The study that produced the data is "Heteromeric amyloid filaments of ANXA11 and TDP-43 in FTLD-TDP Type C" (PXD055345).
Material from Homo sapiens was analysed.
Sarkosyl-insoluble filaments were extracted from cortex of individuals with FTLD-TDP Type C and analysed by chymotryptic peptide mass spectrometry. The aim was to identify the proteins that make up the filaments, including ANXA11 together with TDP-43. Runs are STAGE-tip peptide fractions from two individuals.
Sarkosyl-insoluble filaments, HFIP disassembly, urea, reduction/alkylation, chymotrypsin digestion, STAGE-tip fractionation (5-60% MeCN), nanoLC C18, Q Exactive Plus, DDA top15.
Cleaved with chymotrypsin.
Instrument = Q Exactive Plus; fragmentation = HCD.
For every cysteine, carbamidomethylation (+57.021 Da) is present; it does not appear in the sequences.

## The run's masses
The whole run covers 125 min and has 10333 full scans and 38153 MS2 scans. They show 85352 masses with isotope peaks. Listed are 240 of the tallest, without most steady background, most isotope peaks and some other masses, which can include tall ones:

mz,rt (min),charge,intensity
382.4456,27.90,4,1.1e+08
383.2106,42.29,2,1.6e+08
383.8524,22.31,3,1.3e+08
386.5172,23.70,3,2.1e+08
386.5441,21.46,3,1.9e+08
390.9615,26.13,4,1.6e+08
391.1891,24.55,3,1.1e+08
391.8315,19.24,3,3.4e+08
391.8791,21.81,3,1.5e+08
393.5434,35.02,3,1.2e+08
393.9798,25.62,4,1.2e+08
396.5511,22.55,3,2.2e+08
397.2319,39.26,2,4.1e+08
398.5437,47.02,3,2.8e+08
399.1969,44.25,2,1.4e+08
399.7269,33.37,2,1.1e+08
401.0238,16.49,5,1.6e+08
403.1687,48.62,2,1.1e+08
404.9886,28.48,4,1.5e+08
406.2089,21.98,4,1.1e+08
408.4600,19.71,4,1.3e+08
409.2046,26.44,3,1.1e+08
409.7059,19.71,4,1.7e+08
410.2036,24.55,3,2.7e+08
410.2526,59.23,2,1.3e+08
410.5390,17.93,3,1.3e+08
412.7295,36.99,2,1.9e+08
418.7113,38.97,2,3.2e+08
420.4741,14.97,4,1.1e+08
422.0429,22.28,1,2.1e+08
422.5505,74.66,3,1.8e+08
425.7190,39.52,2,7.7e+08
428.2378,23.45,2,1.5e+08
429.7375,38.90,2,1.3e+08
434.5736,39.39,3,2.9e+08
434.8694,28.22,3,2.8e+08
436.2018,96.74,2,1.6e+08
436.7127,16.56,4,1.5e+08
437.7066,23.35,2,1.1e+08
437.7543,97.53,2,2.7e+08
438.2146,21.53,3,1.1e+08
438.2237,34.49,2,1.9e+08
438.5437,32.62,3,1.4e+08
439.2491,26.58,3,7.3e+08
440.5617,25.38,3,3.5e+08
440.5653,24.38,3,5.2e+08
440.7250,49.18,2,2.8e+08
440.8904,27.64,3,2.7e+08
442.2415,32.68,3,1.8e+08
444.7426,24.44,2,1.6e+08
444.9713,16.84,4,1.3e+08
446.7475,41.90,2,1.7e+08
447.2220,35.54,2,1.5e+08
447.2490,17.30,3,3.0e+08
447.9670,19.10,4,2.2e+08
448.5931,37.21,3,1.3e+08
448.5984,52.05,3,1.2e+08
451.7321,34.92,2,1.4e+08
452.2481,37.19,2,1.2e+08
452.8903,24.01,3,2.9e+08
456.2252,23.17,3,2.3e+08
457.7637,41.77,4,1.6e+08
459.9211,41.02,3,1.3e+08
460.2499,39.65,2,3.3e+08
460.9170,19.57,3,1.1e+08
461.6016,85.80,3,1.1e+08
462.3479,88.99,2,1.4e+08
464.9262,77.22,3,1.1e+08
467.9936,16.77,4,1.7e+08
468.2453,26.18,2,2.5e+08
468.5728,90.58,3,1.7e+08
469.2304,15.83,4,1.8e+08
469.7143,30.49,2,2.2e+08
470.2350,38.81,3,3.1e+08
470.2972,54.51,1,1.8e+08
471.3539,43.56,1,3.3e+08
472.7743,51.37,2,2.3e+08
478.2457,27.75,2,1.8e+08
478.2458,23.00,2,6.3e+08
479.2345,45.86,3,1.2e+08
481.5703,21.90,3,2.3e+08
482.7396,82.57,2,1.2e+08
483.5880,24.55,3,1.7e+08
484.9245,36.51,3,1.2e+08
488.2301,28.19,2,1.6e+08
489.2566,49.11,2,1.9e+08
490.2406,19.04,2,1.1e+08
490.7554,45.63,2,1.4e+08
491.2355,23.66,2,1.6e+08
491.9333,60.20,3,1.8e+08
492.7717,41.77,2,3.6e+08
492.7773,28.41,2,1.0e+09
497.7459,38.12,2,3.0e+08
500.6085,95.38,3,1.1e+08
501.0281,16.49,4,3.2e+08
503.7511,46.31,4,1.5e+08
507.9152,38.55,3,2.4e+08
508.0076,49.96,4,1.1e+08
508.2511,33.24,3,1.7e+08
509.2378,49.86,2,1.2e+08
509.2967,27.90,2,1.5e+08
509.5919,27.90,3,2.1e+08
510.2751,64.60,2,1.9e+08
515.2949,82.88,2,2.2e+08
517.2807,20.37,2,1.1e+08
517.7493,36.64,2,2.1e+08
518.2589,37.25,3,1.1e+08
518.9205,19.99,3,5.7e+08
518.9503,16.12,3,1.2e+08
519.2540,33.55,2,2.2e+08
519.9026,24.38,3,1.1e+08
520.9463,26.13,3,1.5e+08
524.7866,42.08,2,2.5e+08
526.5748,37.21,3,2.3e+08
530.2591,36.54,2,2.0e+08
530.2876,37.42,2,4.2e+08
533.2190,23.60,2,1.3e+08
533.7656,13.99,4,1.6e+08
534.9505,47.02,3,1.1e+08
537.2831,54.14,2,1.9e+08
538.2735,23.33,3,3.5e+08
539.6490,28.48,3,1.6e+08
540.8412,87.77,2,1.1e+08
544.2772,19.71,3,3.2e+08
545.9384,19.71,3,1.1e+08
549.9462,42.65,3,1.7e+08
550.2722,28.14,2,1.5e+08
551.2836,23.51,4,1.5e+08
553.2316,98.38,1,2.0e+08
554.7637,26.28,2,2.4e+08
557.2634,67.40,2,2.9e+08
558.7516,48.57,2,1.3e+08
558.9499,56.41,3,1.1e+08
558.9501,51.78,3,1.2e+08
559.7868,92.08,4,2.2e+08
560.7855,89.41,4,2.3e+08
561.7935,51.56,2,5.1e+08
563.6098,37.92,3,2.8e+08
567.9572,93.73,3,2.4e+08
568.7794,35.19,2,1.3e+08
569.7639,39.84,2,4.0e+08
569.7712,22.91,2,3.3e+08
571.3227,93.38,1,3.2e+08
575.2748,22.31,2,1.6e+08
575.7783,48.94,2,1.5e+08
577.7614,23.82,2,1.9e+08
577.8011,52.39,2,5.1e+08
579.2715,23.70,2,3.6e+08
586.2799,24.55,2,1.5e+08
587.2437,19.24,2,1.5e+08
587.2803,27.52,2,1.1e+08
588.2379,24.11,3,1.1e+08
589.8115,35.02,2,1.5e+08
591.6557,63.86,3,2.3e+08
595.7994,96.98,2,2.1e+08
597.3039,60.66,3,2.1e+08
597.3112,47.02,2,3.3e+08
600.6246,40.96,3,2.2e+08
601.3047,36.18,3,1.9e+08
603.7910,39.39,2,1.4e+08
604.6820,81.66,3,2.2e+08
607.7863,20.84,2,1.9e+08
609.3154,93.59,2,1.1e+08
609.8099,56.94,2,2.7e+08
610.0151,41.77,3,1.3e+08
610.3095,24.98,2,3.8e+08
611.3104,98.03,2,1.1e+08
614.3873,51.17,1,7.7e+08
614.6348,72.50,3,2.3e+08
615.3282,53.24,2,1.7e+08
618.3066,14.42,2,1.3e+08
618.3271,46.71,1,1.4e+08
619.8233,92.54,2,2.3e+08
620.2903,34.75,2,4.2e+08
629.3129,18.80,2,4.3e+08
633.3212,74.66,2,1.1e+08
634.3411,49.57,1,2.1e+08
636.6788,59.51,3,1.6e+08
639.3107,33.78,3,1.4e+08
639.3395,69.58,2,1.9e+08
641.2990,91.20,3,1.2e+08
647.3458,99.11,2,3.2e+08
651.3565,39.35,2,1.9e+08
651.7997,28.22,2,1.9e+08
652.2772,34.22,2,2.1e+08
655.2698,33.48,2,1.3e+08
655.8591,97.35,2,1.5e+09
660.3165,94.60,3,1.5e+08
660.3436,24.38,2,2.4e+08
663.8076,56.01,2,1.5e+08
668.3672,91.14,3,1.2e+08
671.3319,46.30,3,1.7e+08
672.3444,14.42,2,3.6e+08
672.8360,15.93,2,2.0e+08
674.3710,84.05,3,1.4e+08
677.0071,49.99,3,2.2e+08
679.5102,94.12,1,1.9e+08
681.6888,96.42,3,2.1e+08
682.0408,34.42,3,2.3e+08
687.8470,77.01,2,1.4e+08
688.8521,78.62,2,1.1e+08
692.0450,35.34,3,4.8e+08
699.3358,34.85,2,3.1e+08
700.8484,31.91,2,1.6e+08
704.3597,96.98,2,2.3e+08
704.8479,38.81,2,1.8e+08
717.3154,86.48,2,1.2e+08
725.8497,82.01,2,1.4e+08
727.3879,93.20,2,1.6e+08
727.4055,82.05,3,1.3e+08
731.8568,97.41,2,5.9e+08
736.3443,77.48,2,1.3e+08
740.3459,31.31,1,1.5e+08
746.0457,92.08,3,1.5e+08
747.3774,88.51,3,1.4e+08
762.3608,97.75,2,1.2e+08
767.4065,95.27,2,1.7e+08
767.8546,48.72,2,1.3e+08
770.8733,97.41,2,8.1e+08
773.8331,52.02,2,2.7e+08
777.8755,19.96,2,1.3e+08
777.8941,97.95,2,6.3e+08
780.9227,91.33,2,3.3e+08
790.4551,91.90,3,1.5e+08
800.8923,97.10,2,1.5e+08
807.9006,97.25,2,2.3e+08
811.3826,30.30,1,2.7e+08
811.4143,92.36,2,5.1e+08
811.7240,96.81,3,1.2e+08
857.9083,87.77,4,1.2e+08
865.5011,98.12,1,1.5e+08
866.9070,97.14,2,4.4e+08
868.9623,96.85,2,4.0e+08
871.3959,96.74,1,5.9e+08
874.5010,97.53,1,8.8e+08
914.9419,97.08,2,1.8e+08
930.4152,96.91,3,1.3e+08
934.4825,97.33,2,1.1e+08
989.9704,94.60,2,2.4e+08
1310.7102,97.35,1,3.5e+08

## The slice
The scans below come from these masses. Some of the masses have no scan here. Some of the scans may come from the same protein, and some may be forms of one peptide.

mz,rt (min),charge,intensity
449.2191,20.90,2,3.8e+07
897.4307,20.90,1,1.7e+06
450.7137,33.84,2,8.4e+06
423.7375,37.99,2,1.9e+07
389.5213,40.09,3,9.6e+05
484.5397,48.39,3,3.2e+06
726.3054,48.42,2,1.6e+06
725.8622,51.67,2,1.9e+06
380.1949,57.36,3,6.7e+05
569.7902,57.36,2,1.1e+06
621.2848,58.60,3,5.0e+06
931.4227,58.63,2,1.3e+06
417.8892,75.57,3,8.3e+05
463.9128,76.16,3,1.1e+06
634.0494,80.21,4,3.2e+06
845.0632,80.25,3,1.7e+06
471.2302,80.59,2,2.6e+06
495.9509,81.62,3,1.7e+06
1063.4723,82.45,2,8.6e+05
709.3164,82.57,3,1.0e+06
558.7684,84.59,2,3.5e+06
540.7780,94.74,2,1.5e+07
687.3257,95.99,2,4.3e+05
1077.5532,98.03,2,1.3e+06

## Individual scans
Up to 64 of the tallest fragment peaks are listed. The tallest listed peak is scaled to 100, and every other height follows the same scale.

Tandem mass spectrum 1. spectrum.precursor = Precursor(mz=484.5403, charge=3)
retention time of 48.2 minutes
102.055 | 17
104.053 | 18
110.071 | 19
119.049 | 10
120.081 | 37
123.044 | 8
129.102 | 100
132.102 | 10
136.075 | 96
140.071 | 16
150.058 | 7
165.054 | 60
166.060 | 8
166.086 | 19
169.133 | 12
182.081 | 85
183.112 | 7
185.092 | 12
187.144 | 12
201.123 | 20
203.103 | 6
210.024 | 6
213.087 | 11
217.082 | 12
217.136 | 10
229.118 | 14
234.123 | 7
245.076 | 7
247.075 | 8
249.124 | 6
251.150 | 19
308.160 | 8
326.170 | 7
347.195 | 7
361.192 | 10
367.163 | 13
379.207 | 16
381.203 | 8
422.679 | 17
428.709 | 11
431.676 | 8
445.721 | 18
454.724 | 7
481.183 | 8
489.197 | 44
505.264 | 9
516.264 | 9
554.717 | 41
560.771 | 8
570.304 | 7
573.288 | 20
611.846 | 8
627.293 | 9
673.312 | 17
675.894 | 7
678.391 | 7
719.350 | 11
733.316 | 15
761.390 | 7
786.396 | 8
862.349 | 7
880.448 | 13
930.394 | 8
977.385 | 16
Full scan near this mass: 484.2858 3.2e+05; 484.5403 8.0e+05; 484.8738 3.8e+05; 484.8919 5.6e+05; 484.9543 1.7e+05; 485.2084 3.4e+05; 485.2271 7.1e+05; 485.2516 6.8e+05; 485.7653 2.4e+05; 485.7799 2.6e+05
Possible sequences: {"ETIMDECGHGRF": "secure, 99%"}
Peak labels: 102.055 = a1; 104.053 = imm. M; 110.071 = imm. H; 120.081 = imm. F; 166.086 = y1; 203.103 = a2; 213.087 = b2-H2O; 326.170 = b3-H2O; 367.163 = y6^2; 379.207 = y3; 422.679 = y7-H2O^2; 489.197 = y8^2; 516.264 = y4; 554.717 = y9^2; 573.288 = y5; 733.316 = y6; 977.385 = y8

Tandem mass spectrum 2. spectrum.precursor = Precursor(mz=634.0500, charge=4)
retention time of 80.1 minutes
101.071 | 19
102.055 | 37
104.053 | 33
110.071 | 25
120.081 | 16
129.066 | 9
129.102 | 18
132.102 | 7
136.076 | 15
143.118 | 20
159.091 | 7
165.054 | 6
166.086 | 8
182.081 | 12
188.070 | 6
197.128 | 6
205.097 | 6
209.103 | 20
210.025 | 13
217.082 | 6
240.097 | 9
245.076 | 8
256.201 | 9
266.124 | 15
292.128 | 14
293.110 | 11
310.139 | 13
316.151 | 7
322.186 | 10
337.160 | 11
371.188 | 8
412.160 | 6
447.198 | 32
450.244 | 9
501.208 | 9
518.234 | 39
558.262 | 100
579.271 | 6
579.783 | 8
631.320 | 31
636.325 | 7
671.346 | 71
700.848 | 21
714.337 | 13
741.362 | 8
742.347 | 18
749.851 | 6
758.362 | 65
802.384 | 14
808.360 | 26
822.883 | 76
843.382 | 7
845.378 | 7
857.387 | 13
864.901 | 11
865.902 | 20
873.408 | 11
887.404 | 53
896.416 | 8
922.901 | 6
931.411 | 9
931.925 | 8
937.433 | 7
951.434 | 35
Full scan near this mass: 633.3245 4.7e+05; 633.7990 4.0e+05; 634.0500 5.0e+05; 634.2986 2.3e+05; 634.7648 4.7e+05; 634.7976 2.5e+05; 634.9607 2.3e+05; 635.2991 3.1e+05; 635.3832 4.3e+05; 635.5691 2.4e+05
Possible sequences: {"RGQTDLMAERLEDEEQLAHQY selected as M+1": "secure, 99%"}
Peak labels: 101.071 = imm. Q; 102.055 = imm. E; 104.053 = imm. M; 110.071 = imm. H; 136.076 = imm. Y; 182.081 = y1; 209.103 = int(AH); 217.082 = int(TD); 245.076 = int(ED); 266.124 = int(HQ); 292.128 = y2-H2O; 293.110 = y2-NH3; 310.139 = y2; 322.186 = int(LAH); 337.160 = int(AHQ); 447.198 = y3; 450.244 = int(QLAH); 501.208 = y4-NH3; 518.234 = y4; 558.262 = b5; 579.783 = b10^2; 631.320 = y5; 636.325 = b11^2; 671.346 = b6; 700.848 = b12^2; 742.347 = y6-NH3; 749.851 = b13-NH3^2; 758.362 = b13^2; 802.384 = b7; 822.883 = b14^2; 857.387 = y14-NH3^2; 865.902 = y14^2; 887.404 = b15^2; 922.901 = y15-NH3^2; 951.434 = b16^2

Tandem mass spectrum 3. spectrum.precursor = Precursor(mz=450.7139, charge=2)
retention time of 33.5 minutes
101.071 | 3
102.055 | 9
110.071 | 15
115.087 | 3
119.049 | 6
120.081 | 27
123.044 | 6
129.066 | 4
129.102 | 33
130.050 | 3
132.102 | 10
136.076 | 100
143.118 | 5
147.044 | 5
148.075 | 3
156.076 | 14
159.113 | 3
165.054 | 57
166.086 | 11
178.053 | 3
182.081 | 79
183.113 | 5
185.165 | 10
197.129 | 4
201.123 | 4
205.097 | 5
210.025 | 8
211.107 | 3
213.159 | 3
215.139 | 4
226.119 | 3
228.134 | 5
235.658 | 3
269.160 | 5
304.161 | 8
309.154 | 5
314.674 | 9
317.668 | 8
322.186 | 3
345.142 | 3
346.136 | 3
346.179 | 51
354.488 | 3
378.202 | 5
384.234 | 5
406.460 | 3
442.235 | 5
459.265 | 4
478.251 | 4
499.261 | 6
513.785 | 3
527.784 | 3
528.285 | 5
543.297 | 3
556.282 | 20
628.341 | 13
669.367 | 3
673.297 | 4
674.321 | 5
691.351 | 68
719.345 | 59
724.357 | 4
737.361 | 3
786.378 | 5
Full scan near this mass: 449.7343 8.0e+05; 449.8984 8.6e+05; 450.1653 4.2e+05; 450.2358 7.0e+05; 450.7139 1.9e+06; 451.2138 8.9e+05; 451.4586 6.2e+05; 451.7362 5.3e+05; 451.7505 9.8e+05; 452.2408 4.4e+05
Possible sequences: {"GGLRDGYY": "secure, 99%"}
Peak labels: 136.076 = imm. Y; 182.081 = y1; 228.134 = b3; 345.142 = y2; 384.234 = b4; 499.261 = b5; 528.285 = a6; 556.282 = b6; 673.297 = y5; 691.351 = a7; 719.345 = b7; 786.378 = y6

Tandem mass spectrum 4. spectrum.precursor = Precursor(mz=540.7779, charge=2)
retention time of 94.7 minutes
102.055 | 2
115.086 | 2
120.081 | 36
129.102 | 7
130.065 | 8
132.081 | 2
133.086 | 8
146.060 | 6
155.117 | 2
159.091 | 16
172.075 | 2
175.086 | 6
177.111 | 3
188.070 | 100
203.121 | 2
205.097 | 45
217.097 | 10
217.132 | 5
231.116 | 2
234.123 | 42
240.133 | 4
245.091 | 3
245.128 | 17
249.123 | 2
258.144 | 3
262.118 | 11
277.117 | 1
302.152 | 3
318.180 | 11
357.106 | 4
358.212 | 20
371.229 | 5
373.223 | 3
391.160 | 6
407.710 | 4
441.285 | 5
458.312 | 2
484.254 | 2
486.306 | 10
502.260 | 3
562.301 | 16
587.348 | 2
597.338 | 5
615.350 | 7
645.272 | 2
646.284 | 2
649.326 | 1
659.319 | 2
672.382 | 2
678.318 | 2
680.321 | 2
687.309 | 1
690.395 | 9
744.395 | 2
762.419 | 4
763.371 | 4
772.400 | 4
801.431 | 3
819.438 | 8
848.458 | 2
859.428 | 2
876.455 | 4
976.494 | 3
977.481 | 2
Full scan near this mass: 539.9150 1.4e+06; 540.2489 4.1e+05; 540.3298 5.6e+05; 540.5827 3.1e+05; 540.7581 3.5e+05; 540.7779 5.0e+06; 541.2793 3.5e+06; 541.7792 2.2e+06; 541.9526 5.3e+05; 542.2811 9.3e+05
Possible sequences: {"NFEKPFLW": "secure, 99%"}
Peak labels: 102.055 = imm. E; 120.081 = imm. F; 159.091 = imm. W; 205.097 = y1; 217.132 = int(PF-CO); 234.123 = a2; 240.133 = int(EK-H2O); 245.091 = b2-NH3; 245.128 = int(PF); 249.123 = int(FE-CO); 258.144 = int(EK); 262.118 = b2; 277.117 = int(FE); 318.180 = y2; 358.212 = int(PFL); 373.223 = int(KPF); 391.160 = b3; 486.306 = int(KPFL); 562.301 = y4; 690.395 = y5; 763.371 = b6; 801.431 = y6-H2O; 819.438 = y6; 848.458 = a7; 859.428 = b7-NH3; 876.455 = b7

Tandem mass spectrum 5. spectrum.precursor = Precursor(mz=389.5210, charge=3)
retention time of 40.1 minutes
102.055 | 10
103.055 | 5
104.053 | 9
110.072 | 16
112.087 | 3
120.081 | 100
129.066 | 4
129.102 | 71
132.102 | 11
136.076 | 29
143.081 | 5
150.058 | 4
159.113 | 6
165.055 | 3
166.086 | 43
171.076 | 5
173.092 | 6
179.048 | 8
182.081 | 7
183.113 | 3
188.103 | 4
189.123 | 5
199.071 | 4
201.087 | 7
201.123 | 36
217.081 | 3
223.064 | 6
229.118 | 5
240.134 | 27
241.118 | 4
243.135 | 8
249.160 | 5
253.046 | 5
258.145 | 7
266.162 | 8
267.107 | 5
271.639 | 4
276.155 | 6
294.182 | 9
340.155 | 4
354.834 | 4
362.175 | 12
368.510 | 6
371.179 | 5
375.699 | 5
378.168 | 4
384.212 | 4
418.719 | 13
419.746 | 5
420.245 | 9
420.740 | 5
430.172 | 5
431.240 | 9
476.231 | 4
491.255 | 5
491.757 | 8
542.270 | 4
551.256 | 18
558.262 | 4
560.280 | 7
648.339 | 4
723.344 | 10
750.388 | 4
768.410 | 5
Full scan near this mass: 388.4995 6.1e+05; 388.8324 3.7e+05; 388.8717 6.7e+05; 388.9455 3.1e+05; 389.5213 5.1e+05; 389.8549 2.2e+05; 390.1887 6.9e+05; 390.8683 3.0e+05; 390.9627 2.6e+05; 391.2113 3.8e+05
Possible sequences: {"NTDLYEHKF": "secure, 99%"}
Peak labels: 102.055 = imm. E; 110.072 = imm. H; 120.081 = imm. F; 136.076 = imm. Y; 166.086 = y1; 188.103 = a2; 199.071 = b2-NH3; 271.639 = y4-H2O^2; 294.182 = y2; 362.175 = y5^2; 418.719 = y6^2; 430.172 = int(YEH); 431.240 = y3; 476.231 = y7^2; 542.270 = y4-H2O; 560.280 = y4; 723.344 = y5

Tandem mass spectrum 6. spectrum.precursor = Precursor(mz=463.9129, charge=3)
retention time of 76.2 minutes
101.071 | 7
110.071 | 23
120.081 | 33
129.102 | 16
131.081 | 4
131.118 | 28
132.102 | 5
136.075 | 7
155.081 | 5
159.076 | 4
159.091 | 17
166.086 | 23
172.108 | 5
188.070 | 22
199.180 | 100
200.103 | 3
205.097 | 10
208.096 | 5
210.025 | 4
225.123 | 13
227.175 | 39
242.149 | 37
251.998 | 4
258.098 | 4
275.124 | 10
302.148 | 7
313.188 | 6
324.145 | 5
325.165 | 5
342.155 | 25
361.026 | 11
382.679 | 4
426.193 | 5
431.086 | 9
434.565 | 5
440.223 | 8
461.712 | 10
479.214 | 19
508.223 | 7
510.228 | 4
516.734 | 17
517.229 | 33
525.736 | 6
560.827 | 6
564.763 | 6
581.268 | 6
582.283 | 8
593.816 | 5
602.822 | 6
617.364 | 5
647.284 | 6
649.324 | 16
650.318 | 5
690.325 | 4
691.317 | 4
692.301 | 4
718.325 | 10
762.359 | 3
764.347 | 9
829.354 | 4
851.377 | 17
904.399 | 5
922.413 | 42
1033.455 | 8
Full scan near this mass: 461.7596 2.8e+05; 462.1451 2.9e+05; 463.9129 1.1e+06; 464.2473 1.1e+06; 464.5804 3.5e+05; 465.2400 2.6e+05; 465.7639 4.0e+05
Possible sequences: {"LLLQASDGIHHW": "secure, 99%"}
Peak labels: 101.071 = imm. Q; 110.071 = imm. H; 131.081 = int(AS-CO); 159.076 = int(AS); 159.091 = imm. W; 172.108 = int(QA-CO); 199.180 = a2; 200.103 = int(QA); 205.097 = y1; 227.175 = b2; 242.149 = int(LQ); 275.124 = int(HH); 313.188 = int(LQA); 324.145 = y2-H2O; 325.165 = y5^2; 342.155 = y2; 382.679 = y6^2; 426.193 = y7^2; 461.712 = y8^2; 479.214 = y3; 516.734 = y9-H2O^2; 517.229 = y9-NH3^2; 525.736 = y9^2; 582.283 = y10^2; 649.324 = y5; 764.347 = y6; 851.377 = y7; 904.399 = y8-H2O; 922.413 = y8; 1033.455 = y9-NH3

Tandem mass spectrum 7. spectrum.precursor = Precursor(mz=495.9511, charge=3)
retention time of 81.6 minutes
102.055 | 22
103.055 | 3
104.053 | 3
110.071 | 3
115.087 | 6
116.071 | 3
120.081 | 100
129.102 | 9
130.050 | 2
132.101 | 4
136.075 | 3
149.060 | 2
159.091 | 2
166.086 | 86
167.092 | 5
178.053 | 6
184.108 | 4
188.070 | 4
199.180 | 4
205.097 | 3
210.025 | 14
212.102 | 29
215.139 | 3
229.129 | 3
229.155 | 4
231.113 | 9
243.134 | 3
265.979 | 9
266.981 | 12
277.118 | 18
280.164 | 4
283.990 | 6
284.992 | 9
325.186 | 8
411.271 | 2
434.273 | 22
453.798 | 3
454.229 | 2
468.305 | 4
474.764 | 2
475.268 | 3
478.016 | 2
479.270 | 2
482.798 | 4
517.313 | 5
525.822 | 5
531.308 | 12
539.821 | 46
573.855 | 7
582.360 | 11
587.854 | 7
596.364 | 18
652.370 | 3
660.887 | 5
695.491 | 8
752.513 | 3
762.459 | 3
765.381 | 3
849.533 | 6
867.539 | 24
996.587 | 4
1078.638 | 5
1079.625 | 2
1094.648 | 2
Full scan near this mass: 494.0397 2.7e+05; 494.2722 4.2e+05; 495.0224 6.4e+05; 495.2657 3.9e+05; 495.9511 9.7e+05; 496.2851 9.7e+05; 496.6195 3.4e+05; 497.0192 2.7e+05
Possible sequences: {"LARKLIGDPNLEF": "secure, 99%"}
Peak labels: 102.055 = imm. E; 120.081 = imm. F; 166.086 = y1; 167.092 = y1 isotope; 184.108 = int(PN-CO); 212.102 = int(PN); 215.139 = int(LE-CO); 243.134 = int(LE); 277.118 = y2-H2O; 325.186 = int(PNL); 434.273 = b8^2; 454.229 = int(PNLE); 482.798 = b9^2; 531.308 = b10-NH3^2; 539.821 = b10^2; 587.854 = b11-NH3^2; 596.364 = b11^2; 652.370 = b12-NH3^2; 660.887 = b12^2; 695.491 = b6; 752.513 = b7; 849.533 = b8-H2O; 867.539 = b8; 1078.638 = b10

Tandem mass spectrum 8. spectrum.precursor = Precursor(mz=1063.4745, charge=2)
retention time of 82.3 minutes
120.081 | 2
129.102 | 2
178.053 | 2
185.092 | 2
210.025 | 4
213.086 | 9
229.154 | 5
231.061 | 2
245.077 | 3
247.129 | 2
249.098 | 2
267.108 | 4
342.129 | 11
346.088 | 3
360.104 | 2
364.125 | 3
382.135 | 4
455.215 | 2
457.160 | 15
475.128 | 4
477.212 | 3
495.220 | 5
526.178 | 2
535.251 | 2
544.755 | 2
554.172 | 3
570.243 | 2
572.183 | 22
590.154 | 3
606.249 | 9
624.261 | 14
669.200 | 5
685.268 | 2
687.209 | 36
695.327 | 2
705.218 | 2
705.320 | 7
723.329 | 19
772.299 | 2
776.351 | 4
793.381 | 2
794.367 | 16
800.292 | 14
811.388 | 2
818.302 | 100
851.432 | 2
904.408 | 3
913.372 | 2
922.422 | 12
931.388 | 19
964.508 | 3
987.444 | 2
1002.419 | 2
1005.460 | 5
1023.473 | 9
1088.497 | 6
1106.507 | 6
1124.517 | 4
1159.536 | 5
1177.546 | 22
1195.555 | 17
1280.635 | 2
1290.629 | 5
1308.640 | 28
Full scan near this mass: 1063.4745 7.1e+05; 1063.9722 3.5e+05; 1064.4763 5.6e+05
Possible sequences: {"EHDLEVAQTTALPDEDDDL": "secure, 99%"}
Peak labels: 185.092 = int(PD-CO); 213.086 = int(PD); 231.061 = int(DD); 245.077 = int(DE); 247.129 = y2; 249.098 = b2-H2O; 267.108 = b2; 342.129 = int(PDE); 346.088 = int(DDD); 360.104 = int(DED); 364.125 = b3-H2O; 382.135 = b3; 455.215 = int(LPDE); 475.128 = int(DEDD); 477.212 = b4-H2O; 495.220 = b4; 572.183 = int(PDEDD); 606.249 = b5-H2O; 624.261 = b5; 687.209 = int(PDEDDD); 705.320 = b6-H2O; 723.329 = b6; 776.351 = b7-H2O; 794.367 = b7; 800.292 = y7-H2O; 818.302 = y7; 904.408 = b8-H2O; 913.372 = y8-H2O; 922.422 = b8; 931.388 = y8; 1002.419 = y9; 1005.460 = b9-H2O; 1023.473 = b9; 1106.507 = b10-H2O; 1124.517 = b10; 1177.546 = b11-H2O; 1195.555 = b11; 1290.629 = b12-H2O; 1308.640 = b12

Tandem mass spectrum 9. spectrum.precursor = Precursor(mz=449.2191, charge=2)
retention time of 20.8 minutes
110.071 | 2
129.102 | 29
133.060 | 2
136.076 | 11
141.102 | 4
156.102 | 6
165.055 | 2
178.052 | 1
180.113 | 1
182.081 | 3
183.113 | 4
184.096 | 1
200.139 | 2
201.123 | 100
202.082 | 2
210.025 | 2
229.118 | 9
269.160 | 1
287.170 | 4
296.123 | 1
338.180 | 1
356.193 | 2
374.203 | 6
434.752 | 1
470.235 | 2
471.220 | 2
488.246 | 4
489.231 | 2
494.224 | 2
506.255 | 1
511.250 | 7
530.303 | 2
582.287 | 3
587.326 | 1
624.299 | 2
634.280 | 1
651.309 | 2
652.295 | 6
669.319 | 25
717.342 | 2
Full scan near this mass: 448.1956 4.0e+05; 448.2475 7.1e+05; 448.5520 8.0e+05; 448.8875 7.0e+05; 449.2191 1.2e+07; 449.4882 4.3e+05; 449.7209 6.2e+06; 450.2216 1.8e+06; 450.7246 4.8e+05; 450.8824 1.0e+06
Possible sequences: {"DISAKSNY": "secure, 99%"}
Peak labels: 136.076 = imm. Y; 182.081 = y1; 200.139 = int(AK); 201.123 = a2; 202.082 = int(SN); 229.118 = b2; 269.160 = int(SAK-H2O); 287.170 = int(SAK); 296.123 = y2; 374.203 = int(SAKS); 494.224 = y4-NH3; 511.250 = y4; 582.287 = y5; 651.309 = y6-H2O; 652.295 = y6-NH3; 669.319 = y6

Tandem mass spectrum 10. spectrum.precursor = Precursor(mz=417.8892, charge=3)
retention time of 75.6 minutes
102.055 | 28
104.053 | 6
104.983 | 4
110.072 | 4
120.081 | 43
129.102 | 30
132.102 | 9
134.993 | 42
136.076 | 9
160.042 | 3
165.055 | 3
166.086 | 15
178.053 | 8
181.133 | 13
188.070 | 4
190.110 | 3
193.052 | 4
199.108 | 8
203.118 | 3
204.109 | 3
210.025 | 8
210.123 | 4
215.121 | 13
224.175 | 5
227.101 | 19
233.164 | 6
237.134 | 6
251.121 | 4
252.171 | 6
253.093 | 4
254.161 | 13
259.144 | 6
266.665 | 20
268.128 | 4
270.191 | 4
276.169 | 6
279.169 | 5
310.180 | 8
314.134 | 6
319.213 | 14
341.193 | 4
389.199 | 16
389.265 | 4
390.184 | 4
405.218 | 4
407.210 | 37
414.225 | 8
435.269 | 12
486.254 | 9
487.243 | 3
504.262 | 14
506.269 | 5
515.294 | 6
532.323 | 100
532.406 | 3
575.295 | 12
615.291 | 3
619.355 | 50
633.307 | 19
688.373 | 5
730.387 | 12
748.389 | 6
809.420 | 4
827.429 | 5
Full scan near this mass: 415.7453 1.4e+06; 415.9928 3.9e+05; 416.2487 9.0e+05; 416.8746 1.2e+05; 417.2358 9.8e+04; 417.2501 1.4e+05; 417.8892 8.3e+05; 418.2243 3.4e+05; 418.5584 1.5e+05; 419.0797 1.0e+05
Possible sequences: {"KFMPESPRFL": "secure, 99%"}
Peak labels: 102.055 = imm. E; 104.053 = imm. M; 120.081 = imm. F; 132.102 = y1; 199.108 = int(PE-CO); 204.109 = b3^2; 227.101 = int(PE); 254.161 = int(PR); 259.144 = b2-NH3; 266.665 = y4^2; 276.169 = b2; 279.169 = y2; 310.180 = y5^2; 314.134 = int(PES); 341.193 = int(SPR); 389.199 = b3-H2O; 390.184 = b3-NH3; 407.210 = b3; 414.225 = y7-H2O^2; 435.269 = y3; 486.254 = b4-H2O; 487.243 = b8^2; 504.262 = b4; 515.294 = y4-NH3; 532.323 = y4; 615.291 = b5-H2O; 619.355 = y5; 633.307 = b5; 730.387 = y6-H2O; 748.389 = y6; 827.429 = y7-H2O

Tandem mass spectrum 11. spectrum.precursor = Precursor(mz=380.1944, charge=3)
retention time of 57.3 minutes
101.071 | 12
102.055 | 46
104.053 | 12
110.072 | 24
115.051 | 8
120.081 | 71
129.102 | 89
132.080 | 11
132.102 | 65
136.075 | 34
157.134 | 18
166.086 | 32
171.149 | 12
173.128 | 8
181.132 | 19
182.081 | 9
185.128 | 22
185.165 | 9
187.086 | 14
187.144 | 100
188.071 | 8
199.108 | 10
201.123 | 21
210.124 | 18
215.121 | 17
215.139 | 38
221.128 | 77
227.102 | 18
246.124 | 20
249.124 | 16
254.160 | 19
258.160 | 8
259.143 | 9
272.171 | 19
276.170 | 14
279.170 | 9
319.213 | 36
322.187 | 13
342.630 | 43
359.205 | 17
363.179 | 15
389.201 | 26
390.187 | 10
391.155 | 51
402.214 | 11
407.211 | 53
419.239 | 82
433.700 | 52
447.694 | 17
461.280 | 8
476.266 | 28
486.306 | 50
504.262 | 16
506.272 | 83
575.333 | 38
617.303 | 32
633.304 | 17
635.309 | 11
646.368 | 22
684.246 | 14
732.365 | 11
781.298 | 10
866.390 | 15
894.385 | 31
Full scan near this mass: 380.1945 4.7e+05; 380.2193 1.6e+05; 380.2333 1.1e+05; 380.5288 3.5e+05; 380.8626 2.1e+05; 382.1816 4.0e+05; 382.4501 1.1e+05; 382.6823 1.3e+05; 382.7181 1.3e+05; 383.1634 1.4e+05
Against scan 10, this peptide measures about 113.08 Da lighter. The peaks in common include scan 10's b2, b3, b4 and b5. Moved by the same mass, divided by the ion's charge: that scan's y2 to 166.086 (y1 here), y3 to 322.187 (y2 here), y4 to 419.239 (y3 here), y4^2 to 210.124 (y3^2 here), y5 to 506.272 (y4 here).
Possible sequences: {"KFMPESPRF": "secure, 99%"}
Peak labels: 102.055 = imm. E; 104.053 = imm. M; 120.081 = imm. F; 166.086 = y1; 210.124 = y3^2; 258.160 = b2-H2O; 259.143 = b2-NH3; 276.170 = b2; 322.187 = y2; 389.201 = b3-H2O; 390.187 = b3-NH3; 402.214 = y3-NH3; 407.211 = b3; 419.239 = y3; 476.266 = a4; 504.262 = b4; 506.272 = y4; 617.303 = y5-H2O; 633.304 = b5; 635.309 = y5; 732.365 = y6

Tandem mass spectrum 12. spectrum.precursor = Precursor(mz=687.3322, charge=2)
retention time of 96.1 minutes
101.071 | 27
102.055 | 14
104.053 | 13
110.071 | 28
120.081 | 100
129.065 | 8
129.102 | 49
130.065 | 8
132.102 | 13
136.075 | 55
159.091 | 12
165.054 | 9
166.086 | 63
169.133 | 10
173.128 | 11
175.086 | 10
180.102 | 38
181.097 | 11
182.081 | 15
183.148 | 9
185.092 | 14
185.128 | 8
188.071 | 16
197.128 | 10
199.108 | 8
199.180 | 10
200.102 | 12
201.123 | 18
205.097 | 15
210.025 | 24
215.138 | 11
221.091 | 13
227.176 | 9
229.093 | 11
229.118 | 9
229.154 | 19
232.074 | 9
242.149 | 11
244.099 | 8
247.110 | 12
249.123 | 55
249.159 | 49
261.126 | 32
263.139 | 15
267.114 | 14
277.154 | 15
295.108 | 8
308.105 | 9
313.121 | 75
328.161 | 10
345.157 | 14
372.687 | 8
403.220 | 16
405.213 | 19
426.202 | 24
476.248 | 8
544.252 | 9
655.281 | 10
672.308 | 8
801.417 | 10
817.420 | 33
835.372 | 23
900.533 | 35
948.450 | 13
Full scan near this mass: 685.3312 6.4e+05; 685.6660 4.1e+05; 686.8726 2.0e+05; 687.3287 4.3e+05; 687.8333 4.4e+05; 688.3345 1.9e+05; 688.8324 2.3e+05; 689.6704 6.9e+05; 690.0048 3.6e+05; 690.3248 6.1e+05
Possible sequences: {"YIQAQCAIIM(+15.99)F": "secure, 99%"}
Peak labels: 101.071 = imm. Q; 104.053 = imm. M; 120.081 = imm. F; 136.075 = imm. Y; 166.086 = y1; 249.123 = y2-CH4SO; 249.159 = a2; 277.154 = b2; 295.108 = y2-H2O; 313.121 = y2; 328.161 = int(QAQ); 345.157 = int(CAI); 405.213 = b3; 426.202 = y3; 476.248 = b4; 835.372 = b7; 948.450 = b8

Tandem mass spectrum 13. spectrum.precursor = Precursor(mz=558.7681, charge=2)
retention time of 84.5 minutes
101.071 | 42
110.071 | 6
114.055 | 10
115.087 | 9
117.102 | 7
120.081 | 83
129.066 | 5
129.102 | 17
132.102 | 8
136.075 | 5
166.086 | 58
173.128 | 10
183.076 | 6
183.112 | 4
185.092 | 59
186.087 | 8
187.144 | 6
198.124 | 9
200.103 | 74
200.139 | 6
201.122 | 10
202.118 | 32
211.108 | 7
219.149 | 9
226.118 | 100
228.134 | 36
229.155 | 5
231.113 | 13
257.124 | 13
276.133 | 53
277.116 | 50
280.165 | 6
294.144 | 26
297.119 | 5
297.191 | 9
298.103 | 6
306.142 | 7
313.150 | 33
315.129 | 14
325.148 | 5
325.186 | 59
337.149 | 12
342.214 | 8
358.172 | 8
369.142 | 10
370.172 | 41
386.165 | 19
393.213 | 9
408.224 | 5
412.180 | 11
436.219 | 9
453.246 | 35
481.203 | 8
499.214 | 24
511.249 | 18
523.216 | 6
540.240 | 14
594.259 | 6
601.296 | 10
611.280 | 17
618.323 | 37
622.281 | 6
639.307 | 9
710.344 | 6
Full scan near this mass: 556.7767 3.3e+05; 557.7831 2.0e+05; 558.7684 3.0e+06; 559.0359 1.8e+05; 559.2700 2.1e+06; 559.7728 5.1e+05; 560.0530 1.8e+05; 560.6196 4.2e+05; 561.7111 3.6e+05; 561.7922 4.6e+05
Possible sequences: {"(+42.01)-AAQGEPQVQF": "secure, 99%"}
Peak labels: 101.071 = imm. Q; 114.055 = b1; 120.081 = imm. F; 166.086 = y1; 185.092 = b2; 257.124 = int(AQG); 276.133 = y2-H2O; 277.116 = y2-NH3; 294.144 = y2; 297.119 = int(QGE-H2O); 313.150 = b3; 315.129 = int(QGE); 325.186 = int(PQV); 370.172 = b4; 386.165 = int(AQGE); 393.213 = y3; 412.180 = int(QGEP); 453.246 = int(PQVQ); 481.203 = b5-H2O; 499.214 = b5; 601.296 = y5-NH3; 618.323 = y5

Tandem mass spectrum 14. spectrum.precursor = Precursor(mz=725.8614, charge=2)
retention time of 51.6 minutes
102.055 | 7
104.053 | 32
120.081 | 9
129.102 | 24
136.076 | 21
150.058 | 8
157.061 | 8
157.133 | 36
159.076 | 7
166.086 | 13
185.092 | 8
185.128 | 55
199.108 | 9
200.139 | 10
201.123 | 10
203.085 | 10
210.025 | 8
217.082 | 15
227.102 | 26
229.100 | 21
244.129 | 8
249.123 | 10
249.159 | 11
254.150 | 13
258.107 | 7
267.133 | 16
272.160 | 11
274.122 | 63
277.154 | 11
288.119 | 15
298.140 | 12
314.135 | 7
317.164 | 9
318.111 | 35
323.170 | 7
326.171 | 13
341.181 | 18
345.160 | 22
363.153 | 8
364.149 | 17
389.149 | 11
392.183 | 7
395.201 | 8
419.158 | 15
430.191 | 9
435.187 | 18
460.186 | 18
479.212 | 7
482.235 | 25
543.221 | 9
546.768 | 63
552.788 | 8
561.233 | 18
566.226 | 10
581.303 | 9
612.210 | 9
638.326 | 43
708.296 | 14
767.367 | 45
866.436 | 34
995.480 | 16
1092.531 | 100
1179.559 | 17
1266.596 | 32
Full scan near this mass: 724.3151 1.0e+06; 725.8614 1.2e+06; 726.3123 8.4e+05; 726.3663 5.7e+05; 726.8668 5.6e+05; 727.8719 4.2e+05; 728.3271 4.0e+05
Possible sequences: {"LASSPEVEGVSGRY": "secure, 99%"}
Peak labels: 102.055 = imm. E; 136.076 = imm. Y; 157.133 = a2; 159.076 = int(AS); 185.092 = int(SP); 185.128 = b2; 199.108 = int(PE-CO); 227.102 = int(PE); 244.129 = int(GVS); 254.150 = b3-H2O; 272.160 = b3; 314.135 = int(SPE); 326.171 = int(PEV); 341.181 = b4-H2O; 395.201 = y3; 482.235 = y4; 546.768 = y10^2; 581.303 = y5; 638.326 = y6; 767.367 = y7; 866.436 = y8; 995.480 = y9; 1092.531 = y10; 1179.559 = y11; 1266.596 = y12

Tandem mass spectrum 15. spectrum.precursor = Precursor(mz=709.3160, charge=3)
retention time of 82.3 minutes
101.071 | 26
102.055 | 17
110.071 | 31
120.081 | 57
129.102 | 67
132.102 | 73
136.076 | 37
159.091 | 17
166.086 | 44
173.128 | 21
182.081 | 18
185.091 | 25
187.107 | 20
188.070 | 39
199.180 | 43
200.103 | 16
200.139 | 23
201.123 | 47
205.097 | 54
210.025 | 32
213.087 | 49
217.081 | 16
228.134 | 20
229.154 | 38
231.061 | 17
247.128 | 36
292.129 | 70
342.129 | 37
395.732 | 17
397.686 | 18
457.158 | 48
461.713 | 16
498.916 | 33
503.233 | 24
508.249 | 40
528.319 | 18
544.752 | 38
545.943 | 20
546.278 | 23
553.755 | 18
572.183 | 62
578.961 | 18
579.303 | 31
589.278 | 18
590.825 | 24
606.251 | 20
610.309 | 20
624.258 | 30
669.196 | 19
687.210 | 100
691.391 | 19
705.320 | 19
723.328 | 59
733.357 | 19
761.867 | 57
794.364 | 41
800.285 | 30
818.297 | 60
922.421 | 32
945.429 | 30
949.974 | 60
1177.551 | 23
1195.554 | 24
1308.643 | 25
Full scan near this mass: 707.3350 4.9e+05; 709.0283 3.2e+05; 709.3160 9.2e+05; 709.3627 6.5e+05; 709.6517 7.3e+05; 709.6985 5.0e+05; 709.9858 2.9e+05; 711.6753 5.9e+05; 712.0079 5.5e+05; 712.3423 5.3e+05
Same neutral mass as scan 8, at another charge and at about the same time. The peaks in common include scan 8's b5, b6, b7, b8, b11, b12, y2 and y7.
Possible sequences: {"EHDLEVAQTTALPDEDDDL": "probable, 90%"}
Peak labels: 101.071 = imm. Q; 102.055 = a1; 110.071 = imm. H; 132.102 = y1; 247.128 = y2; 342.129 = int(PDE); 397.686 = b7^2; 457.158 = int(PDED); 461.713 = b8^2; 503.233 = b9-H2O^2; 553.755 = b10-H2O^2; 572.183 = int(PDEDD); 589.278 = b11-H2O^2; 606.251 = b5-H2O; 624.258 = b5; 687.210 = int(PDEDDD); 705.320 = b6-H2O; 723.328 = b6; 794.364 = b7; 800.285 = y7-H2O; 818.297 = y7; 922.421 = b8; 1177.551 = b11-H2O; 1195.554 = b11; 1308.643 = b12

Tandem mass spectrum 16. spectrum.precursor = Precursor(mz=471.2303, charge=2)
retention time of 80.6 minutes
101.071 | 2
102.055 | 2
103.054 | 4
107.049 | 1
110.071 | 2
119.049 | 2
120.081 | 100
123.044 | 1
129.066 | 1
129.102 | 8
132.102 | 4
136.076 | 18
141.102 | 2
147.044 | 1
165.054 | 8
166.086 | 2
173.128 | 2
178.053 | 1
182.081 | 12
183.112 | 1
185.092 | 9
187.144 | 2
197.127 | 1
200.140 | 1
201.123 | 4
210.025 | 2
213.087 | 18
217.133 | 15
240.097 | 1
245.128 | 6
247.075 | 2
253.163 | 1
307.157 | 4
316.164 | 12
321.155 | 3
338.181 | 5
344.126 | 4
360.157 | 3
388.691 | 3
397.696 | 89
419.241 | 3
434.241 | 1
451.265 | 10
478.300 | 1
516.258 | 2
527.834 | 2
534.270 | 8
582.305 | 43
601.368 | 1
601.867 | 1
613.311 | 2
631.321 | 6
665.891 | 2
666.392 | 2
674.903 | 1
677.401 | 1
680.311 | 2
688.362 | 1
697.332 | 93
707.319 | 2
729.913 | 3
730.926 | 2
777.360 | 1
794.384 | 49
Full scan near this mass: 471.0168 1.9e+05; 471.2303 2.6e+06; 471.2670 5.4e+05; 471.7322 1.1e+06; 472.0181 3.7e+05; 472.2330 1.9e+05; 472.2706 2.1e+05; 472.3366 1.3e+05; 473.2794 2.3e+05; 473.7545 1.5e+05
Possible sequences: {"FPDMIRY": "secure, 99%"}
Peak labels: 120.081 = imm. F; 136.076 = imm. Y; 182.081 = y1; 185.092 = int(PD-CO); 213.087 = int(PD); 217.133 = a2; 245.128 = b2; 247.075 = int(DM); 321.155 = y2-NH3; 338.181 = y2; 344.126 = int(PDM); 360.157 = b3; 388.691 = y6-H2O^2; 397.696 = y6^2; 434.241 = y3-NH3; 451.265 = y3; 516.258 = int(DMIR); 582.305 = y4; 613.311 = int(PDMIR); 680.311 = y5-NH3; 697.332 = y5; 777.360 = y6-NH3; 794.384 = y6

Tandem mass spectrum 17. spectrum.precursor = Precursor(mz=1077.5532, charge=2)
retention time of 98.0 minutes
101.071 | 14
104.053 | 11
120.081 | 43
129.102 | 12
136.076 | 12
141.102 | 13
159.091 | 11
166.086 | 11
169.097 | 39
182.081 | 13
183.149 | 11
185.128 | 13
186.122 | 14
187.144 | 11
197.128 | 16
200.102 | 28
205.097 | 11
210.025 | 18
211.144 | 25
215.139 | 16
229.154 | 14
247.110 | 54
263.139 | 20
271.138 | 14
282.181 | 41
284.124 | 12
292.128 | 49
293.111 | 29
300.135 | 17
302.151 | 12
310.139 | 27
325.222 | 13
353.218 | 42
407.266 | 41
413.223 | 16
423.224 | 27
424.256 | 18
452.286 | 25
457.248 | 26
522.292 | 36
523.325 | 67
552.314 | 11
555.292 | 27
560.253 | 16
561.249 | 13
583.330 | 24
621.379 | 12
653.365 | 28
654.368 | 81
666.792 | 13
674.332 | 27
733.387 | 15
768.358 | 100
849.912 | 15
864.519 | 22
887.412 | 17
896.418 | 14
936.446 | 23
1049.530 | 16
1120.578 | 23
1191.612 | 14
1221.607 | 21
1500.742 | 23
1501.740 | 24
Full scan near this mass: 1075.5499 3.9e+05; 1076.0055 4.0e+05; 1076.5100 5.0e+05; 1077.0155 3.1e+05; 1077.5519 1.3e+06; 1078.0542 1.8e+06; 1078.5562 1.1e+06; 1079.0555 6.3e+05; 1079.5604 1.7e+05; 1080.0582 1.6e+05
Possible sequences: {"VAMPALAPPEVVMDPALAAQY": "probable, 90%"}
Peak labels: 101.071 = imm. Q; 104.053 = imm. M; 136.076 = imm. Y; 182.081 = y1; 292.128 = y2-H2O; 293.111 = y2-NH3; 302.151 = b3; 310.139 = y2; 583.330 = b6; 654.368 = b7; 733.387 = y7; 1500.742 = y14; 1501.740 = y14 isotope

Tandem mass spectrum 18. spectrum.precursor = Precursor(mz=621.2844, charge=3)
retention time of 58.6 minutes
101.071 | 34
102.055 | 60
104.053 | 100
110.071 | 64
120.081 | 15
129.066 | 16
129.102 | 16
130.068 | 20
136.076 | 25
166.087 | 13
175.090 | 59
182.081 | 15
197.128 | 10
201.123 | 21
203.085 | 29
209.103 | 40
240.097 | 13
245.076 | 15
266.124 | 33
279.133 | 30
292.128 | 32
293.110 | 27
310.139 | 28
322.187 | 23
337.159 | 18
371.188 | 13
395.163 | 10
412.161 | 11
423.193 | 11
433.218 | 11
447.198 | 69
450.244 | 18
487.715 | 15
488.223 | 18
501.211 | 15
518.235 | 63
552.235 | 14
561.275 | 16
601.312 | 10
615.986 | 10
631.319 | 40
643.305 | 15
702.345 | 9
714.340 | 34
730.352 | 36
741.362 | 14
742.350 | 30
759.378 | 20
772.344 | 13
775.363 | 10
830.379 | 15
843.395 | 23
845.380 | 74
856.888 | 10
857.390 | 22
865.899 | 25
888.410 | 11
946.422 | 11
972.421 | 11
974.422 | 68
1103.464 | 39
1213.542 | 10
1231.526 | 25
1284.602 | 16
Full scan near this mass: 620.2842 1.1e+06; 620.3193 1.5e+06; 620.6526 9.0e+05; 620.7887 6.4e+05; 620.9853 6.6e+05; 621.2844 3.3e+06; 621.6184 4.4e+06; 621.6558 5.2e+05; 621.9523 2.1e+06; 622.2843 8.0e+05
Possible sequences: {"MAERLEDEEQLAHQY": "secure, 99%"}
Peak labels: 101.071 = imm. Q; 102.055 = imm. E; 104.053 = imm. M; 110.071 = imm. H; 136.076 = imm. Y; 175.090 = a2; 182.081 = y1; 203.085 = b2; 209.103 = int(AH); 245.076 = int(ED); 266.124 = int(HQ); 292.128 = y2-H2O; 293.110 = y2-NH3; 310.139 = y2; 322.187 = int(LAH); 337.159 = int(AHQ); 423.193 = b7^2; 447.198 = y3; 450.244 = int(QLAH); 487.715 = b8^2; 488.223 = b4; 501.211 = y4-NH3; 518.235 = y4; 552.235 = b9^2; 601.312 = b5; 631.319 = y5; 730.352 = b6; 742.350 = y6-NH3; 759.378 = y6; 830.379 = y13^2; 845.380 = b7; 856.888 = y14-H2O^2; 857.390 = y14-NH3^2; 865.899 = y14^2; 888.410 = y7; 946.422 = a8; 974.422 = b8; 1103.464 = b9; 1231.526 = b10

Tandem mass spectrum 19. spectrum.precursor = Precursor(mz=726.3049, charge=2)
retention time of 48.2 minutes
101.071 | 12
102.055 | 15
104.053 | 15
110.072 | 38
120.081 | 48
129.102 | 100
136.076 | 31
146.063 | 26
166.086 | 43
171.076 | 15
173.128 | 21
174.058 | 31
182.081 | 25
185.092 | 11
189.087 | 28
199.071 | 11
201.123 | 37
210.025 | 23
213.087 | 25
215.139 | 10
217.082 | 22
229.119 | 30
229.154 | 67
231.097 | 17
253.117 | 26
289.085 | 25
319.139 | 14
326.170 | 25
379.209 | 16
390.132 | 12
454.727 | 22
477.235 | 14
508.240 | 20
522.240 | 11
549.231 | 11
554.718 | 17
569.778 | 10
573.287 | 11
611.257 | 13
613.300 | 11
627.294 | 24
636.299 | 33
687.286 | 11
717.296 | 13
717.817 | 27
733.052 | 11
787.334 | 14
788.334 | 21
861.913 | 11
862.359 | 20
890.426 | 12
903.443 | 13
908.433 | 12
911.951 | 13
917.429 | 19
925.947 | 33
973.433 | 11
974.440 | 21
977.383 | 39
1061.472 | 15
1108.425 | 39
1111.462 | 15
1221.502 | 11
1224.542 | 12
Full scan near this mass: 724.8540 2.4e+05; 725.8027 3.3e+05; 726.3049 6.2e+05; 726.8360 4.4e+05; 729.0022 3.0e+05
Same neutral mass as scan 1, at another charge and at about the same time. Shared peaks include scan 1's y1, y3, y5, y8 and y9^2.
Possible sequences: {"ETIMDECGHGRF": "secure, 99%"}
Peak labels: 102.055 = a1; 104.053 = imm. M; 110.072 = imm. H; 120.081 = imm. F; 166.086 = y1; 213.087 = b2-H2O; 231.097 = b2; 326.170 = b3-H2O; 379.209 = y3; 554.718 = y9^2; 573.287 = y5; 611.257 = y10^2; 717.296 = p-H2O^2; 862.359 = y7; 977.383 = y8; 1108.425 = y9; 1221.502 = y10

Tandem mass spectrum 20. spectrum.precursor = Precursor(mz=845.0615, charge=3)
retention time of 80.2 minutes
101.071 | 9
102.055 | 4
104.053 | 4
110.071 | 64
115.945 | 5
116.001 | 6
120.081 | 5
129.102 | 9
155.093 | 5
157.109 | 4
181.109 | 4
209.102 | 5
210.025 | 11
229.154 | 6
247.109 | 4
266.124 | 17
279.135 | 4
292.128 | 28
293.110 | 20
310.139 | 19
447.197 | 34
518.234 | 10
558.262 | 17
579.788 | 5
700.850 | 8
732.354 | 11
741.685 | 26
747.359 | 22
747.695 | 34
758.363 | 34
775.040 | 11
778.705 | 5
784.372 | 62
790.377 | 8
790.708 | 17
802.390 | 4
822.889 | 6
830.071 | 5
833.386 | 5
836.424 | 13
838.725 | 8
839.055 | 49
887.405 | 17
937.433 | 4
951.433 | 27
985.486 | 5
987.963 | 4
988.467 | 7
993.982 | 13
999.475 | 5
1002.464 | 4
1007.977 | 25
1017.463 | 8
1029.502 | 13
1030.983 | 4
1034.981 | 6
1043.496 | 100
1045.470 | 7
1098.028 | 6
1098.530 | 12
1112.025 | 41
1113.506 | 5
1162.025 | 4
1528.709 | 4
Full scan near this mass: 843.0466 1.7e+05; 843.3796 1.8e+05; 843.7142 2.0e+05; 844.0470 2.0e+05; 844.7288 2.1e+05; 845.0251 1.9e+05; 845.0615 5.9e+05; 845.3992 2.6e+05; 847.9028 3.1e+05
Possible sequences: {"RGQTDLMAERLEDEEQLAHQY selected as M+1": "secure, 99%"}
Peak labels: 101.071 = imm. Q; 102.055 = imm. E; 104.053 = imm. M; 110.071 = imm. H; 181.109 = int(AH-CO); 209.102 = int(AH); 266.124 = int(HQ); 292.128 = y2-H2O; 293.110 = y2-NH3; 310.139 = y2; 447.197 = y3; 518.234 = y4; 558.262 = b5; 579.788 = b10^2; 700.850 = b12^2; 758.363 = b13^2; 784.372 = b7-H2O; 802.390 = b7; 822.889 = b14^2; 838.725 = p-H2O^3; 839.055 = p-NH3^3; 887.405 = b15^2; 951.433 = b16^2; 987.963 = y16^2; 988.467 = y16^2 isotope; 1002.464 = b9; 1007.977 = b17^2; 1017.463 = y8; 1034.981 = b18-NH3^2; 1043.496 = b18^2; 1045.470 = y17^2; 1112.025 = b19^2

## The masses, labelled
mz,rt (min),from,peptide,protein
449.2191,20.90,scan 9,DISAKSNY,RAN
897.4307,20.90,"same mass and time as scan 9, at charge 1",DISAKSNY,RAN
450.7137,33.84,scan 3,GGLRDGYY,RAN
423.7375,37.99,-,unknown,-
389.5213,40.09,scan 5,NTDLYEHKF,SV2B
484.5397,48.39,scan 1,ETIMDECGHGRF,SV2B
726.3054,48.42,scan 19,ETIMDECGHGRF,SV2B
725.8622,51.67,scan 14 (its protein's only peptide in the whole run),LASSPEVEGVSGRY,RDH14 (rests on one peptide)
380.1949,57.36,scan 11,KFMPESPRF,SV2B
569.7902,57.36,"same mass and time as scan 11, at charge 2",KFMPESPRF,SV2B
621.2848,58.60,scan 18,MAERLEDEEQLAHQY,SV2B
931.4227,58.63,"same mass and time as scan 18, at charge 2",MAERLEDEEQLAHQY,SV2B
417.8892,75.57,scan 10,KFMPESPRFL,SV2B
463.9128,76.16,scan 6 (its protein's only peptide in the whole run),LLLQASDGIHHW,NUDT2 (rests on one peptide)
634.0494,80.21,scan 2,RGQTDLMAERLEDEEQLAHQY selected as M+1,SV2B
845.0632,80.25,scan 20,RGQTDLMAERLEDEEQLAHQY selected as M+1,SV2B
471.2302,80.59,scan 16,FPDMIRY,SV2B
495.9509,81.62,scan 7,LARKLIGDPNLEF,RAN
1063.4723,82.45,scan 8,EHDLEVAQTTALPDEDDDL,RAN
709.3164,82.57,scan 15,EHDLEVAQTTALPDEDDDL,RAN
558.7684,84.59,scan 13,(+42.01)-AAQGEPQVQF,RAN
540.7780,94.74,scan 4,NFEKPFLW,RAN
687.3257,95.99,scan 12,YIQAQCAIIM(+15.99)F,RAN
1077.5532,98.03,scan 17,VAMPALAPPEVVMDPALAAQY,RAN

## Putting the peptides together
- Scans 1, 2, 5, 10, 11, 16, 18, 19 and 20: 7 peptides of Synaptic vesicle glycoprotein 2B (SV2B, Q7L1I2). These scans cover residues 75-107, 295-304, 411-417 and 501-509 of its 683 residues.
- Scans 3, 4, 7, 8, 9, 12, 13, 15 and 17: 8 peptides of GTP-binding nuclear protein Ran (RAN, P62826). These scans cover residues 2-11, 73-90 and 148-216 of its 216 residues.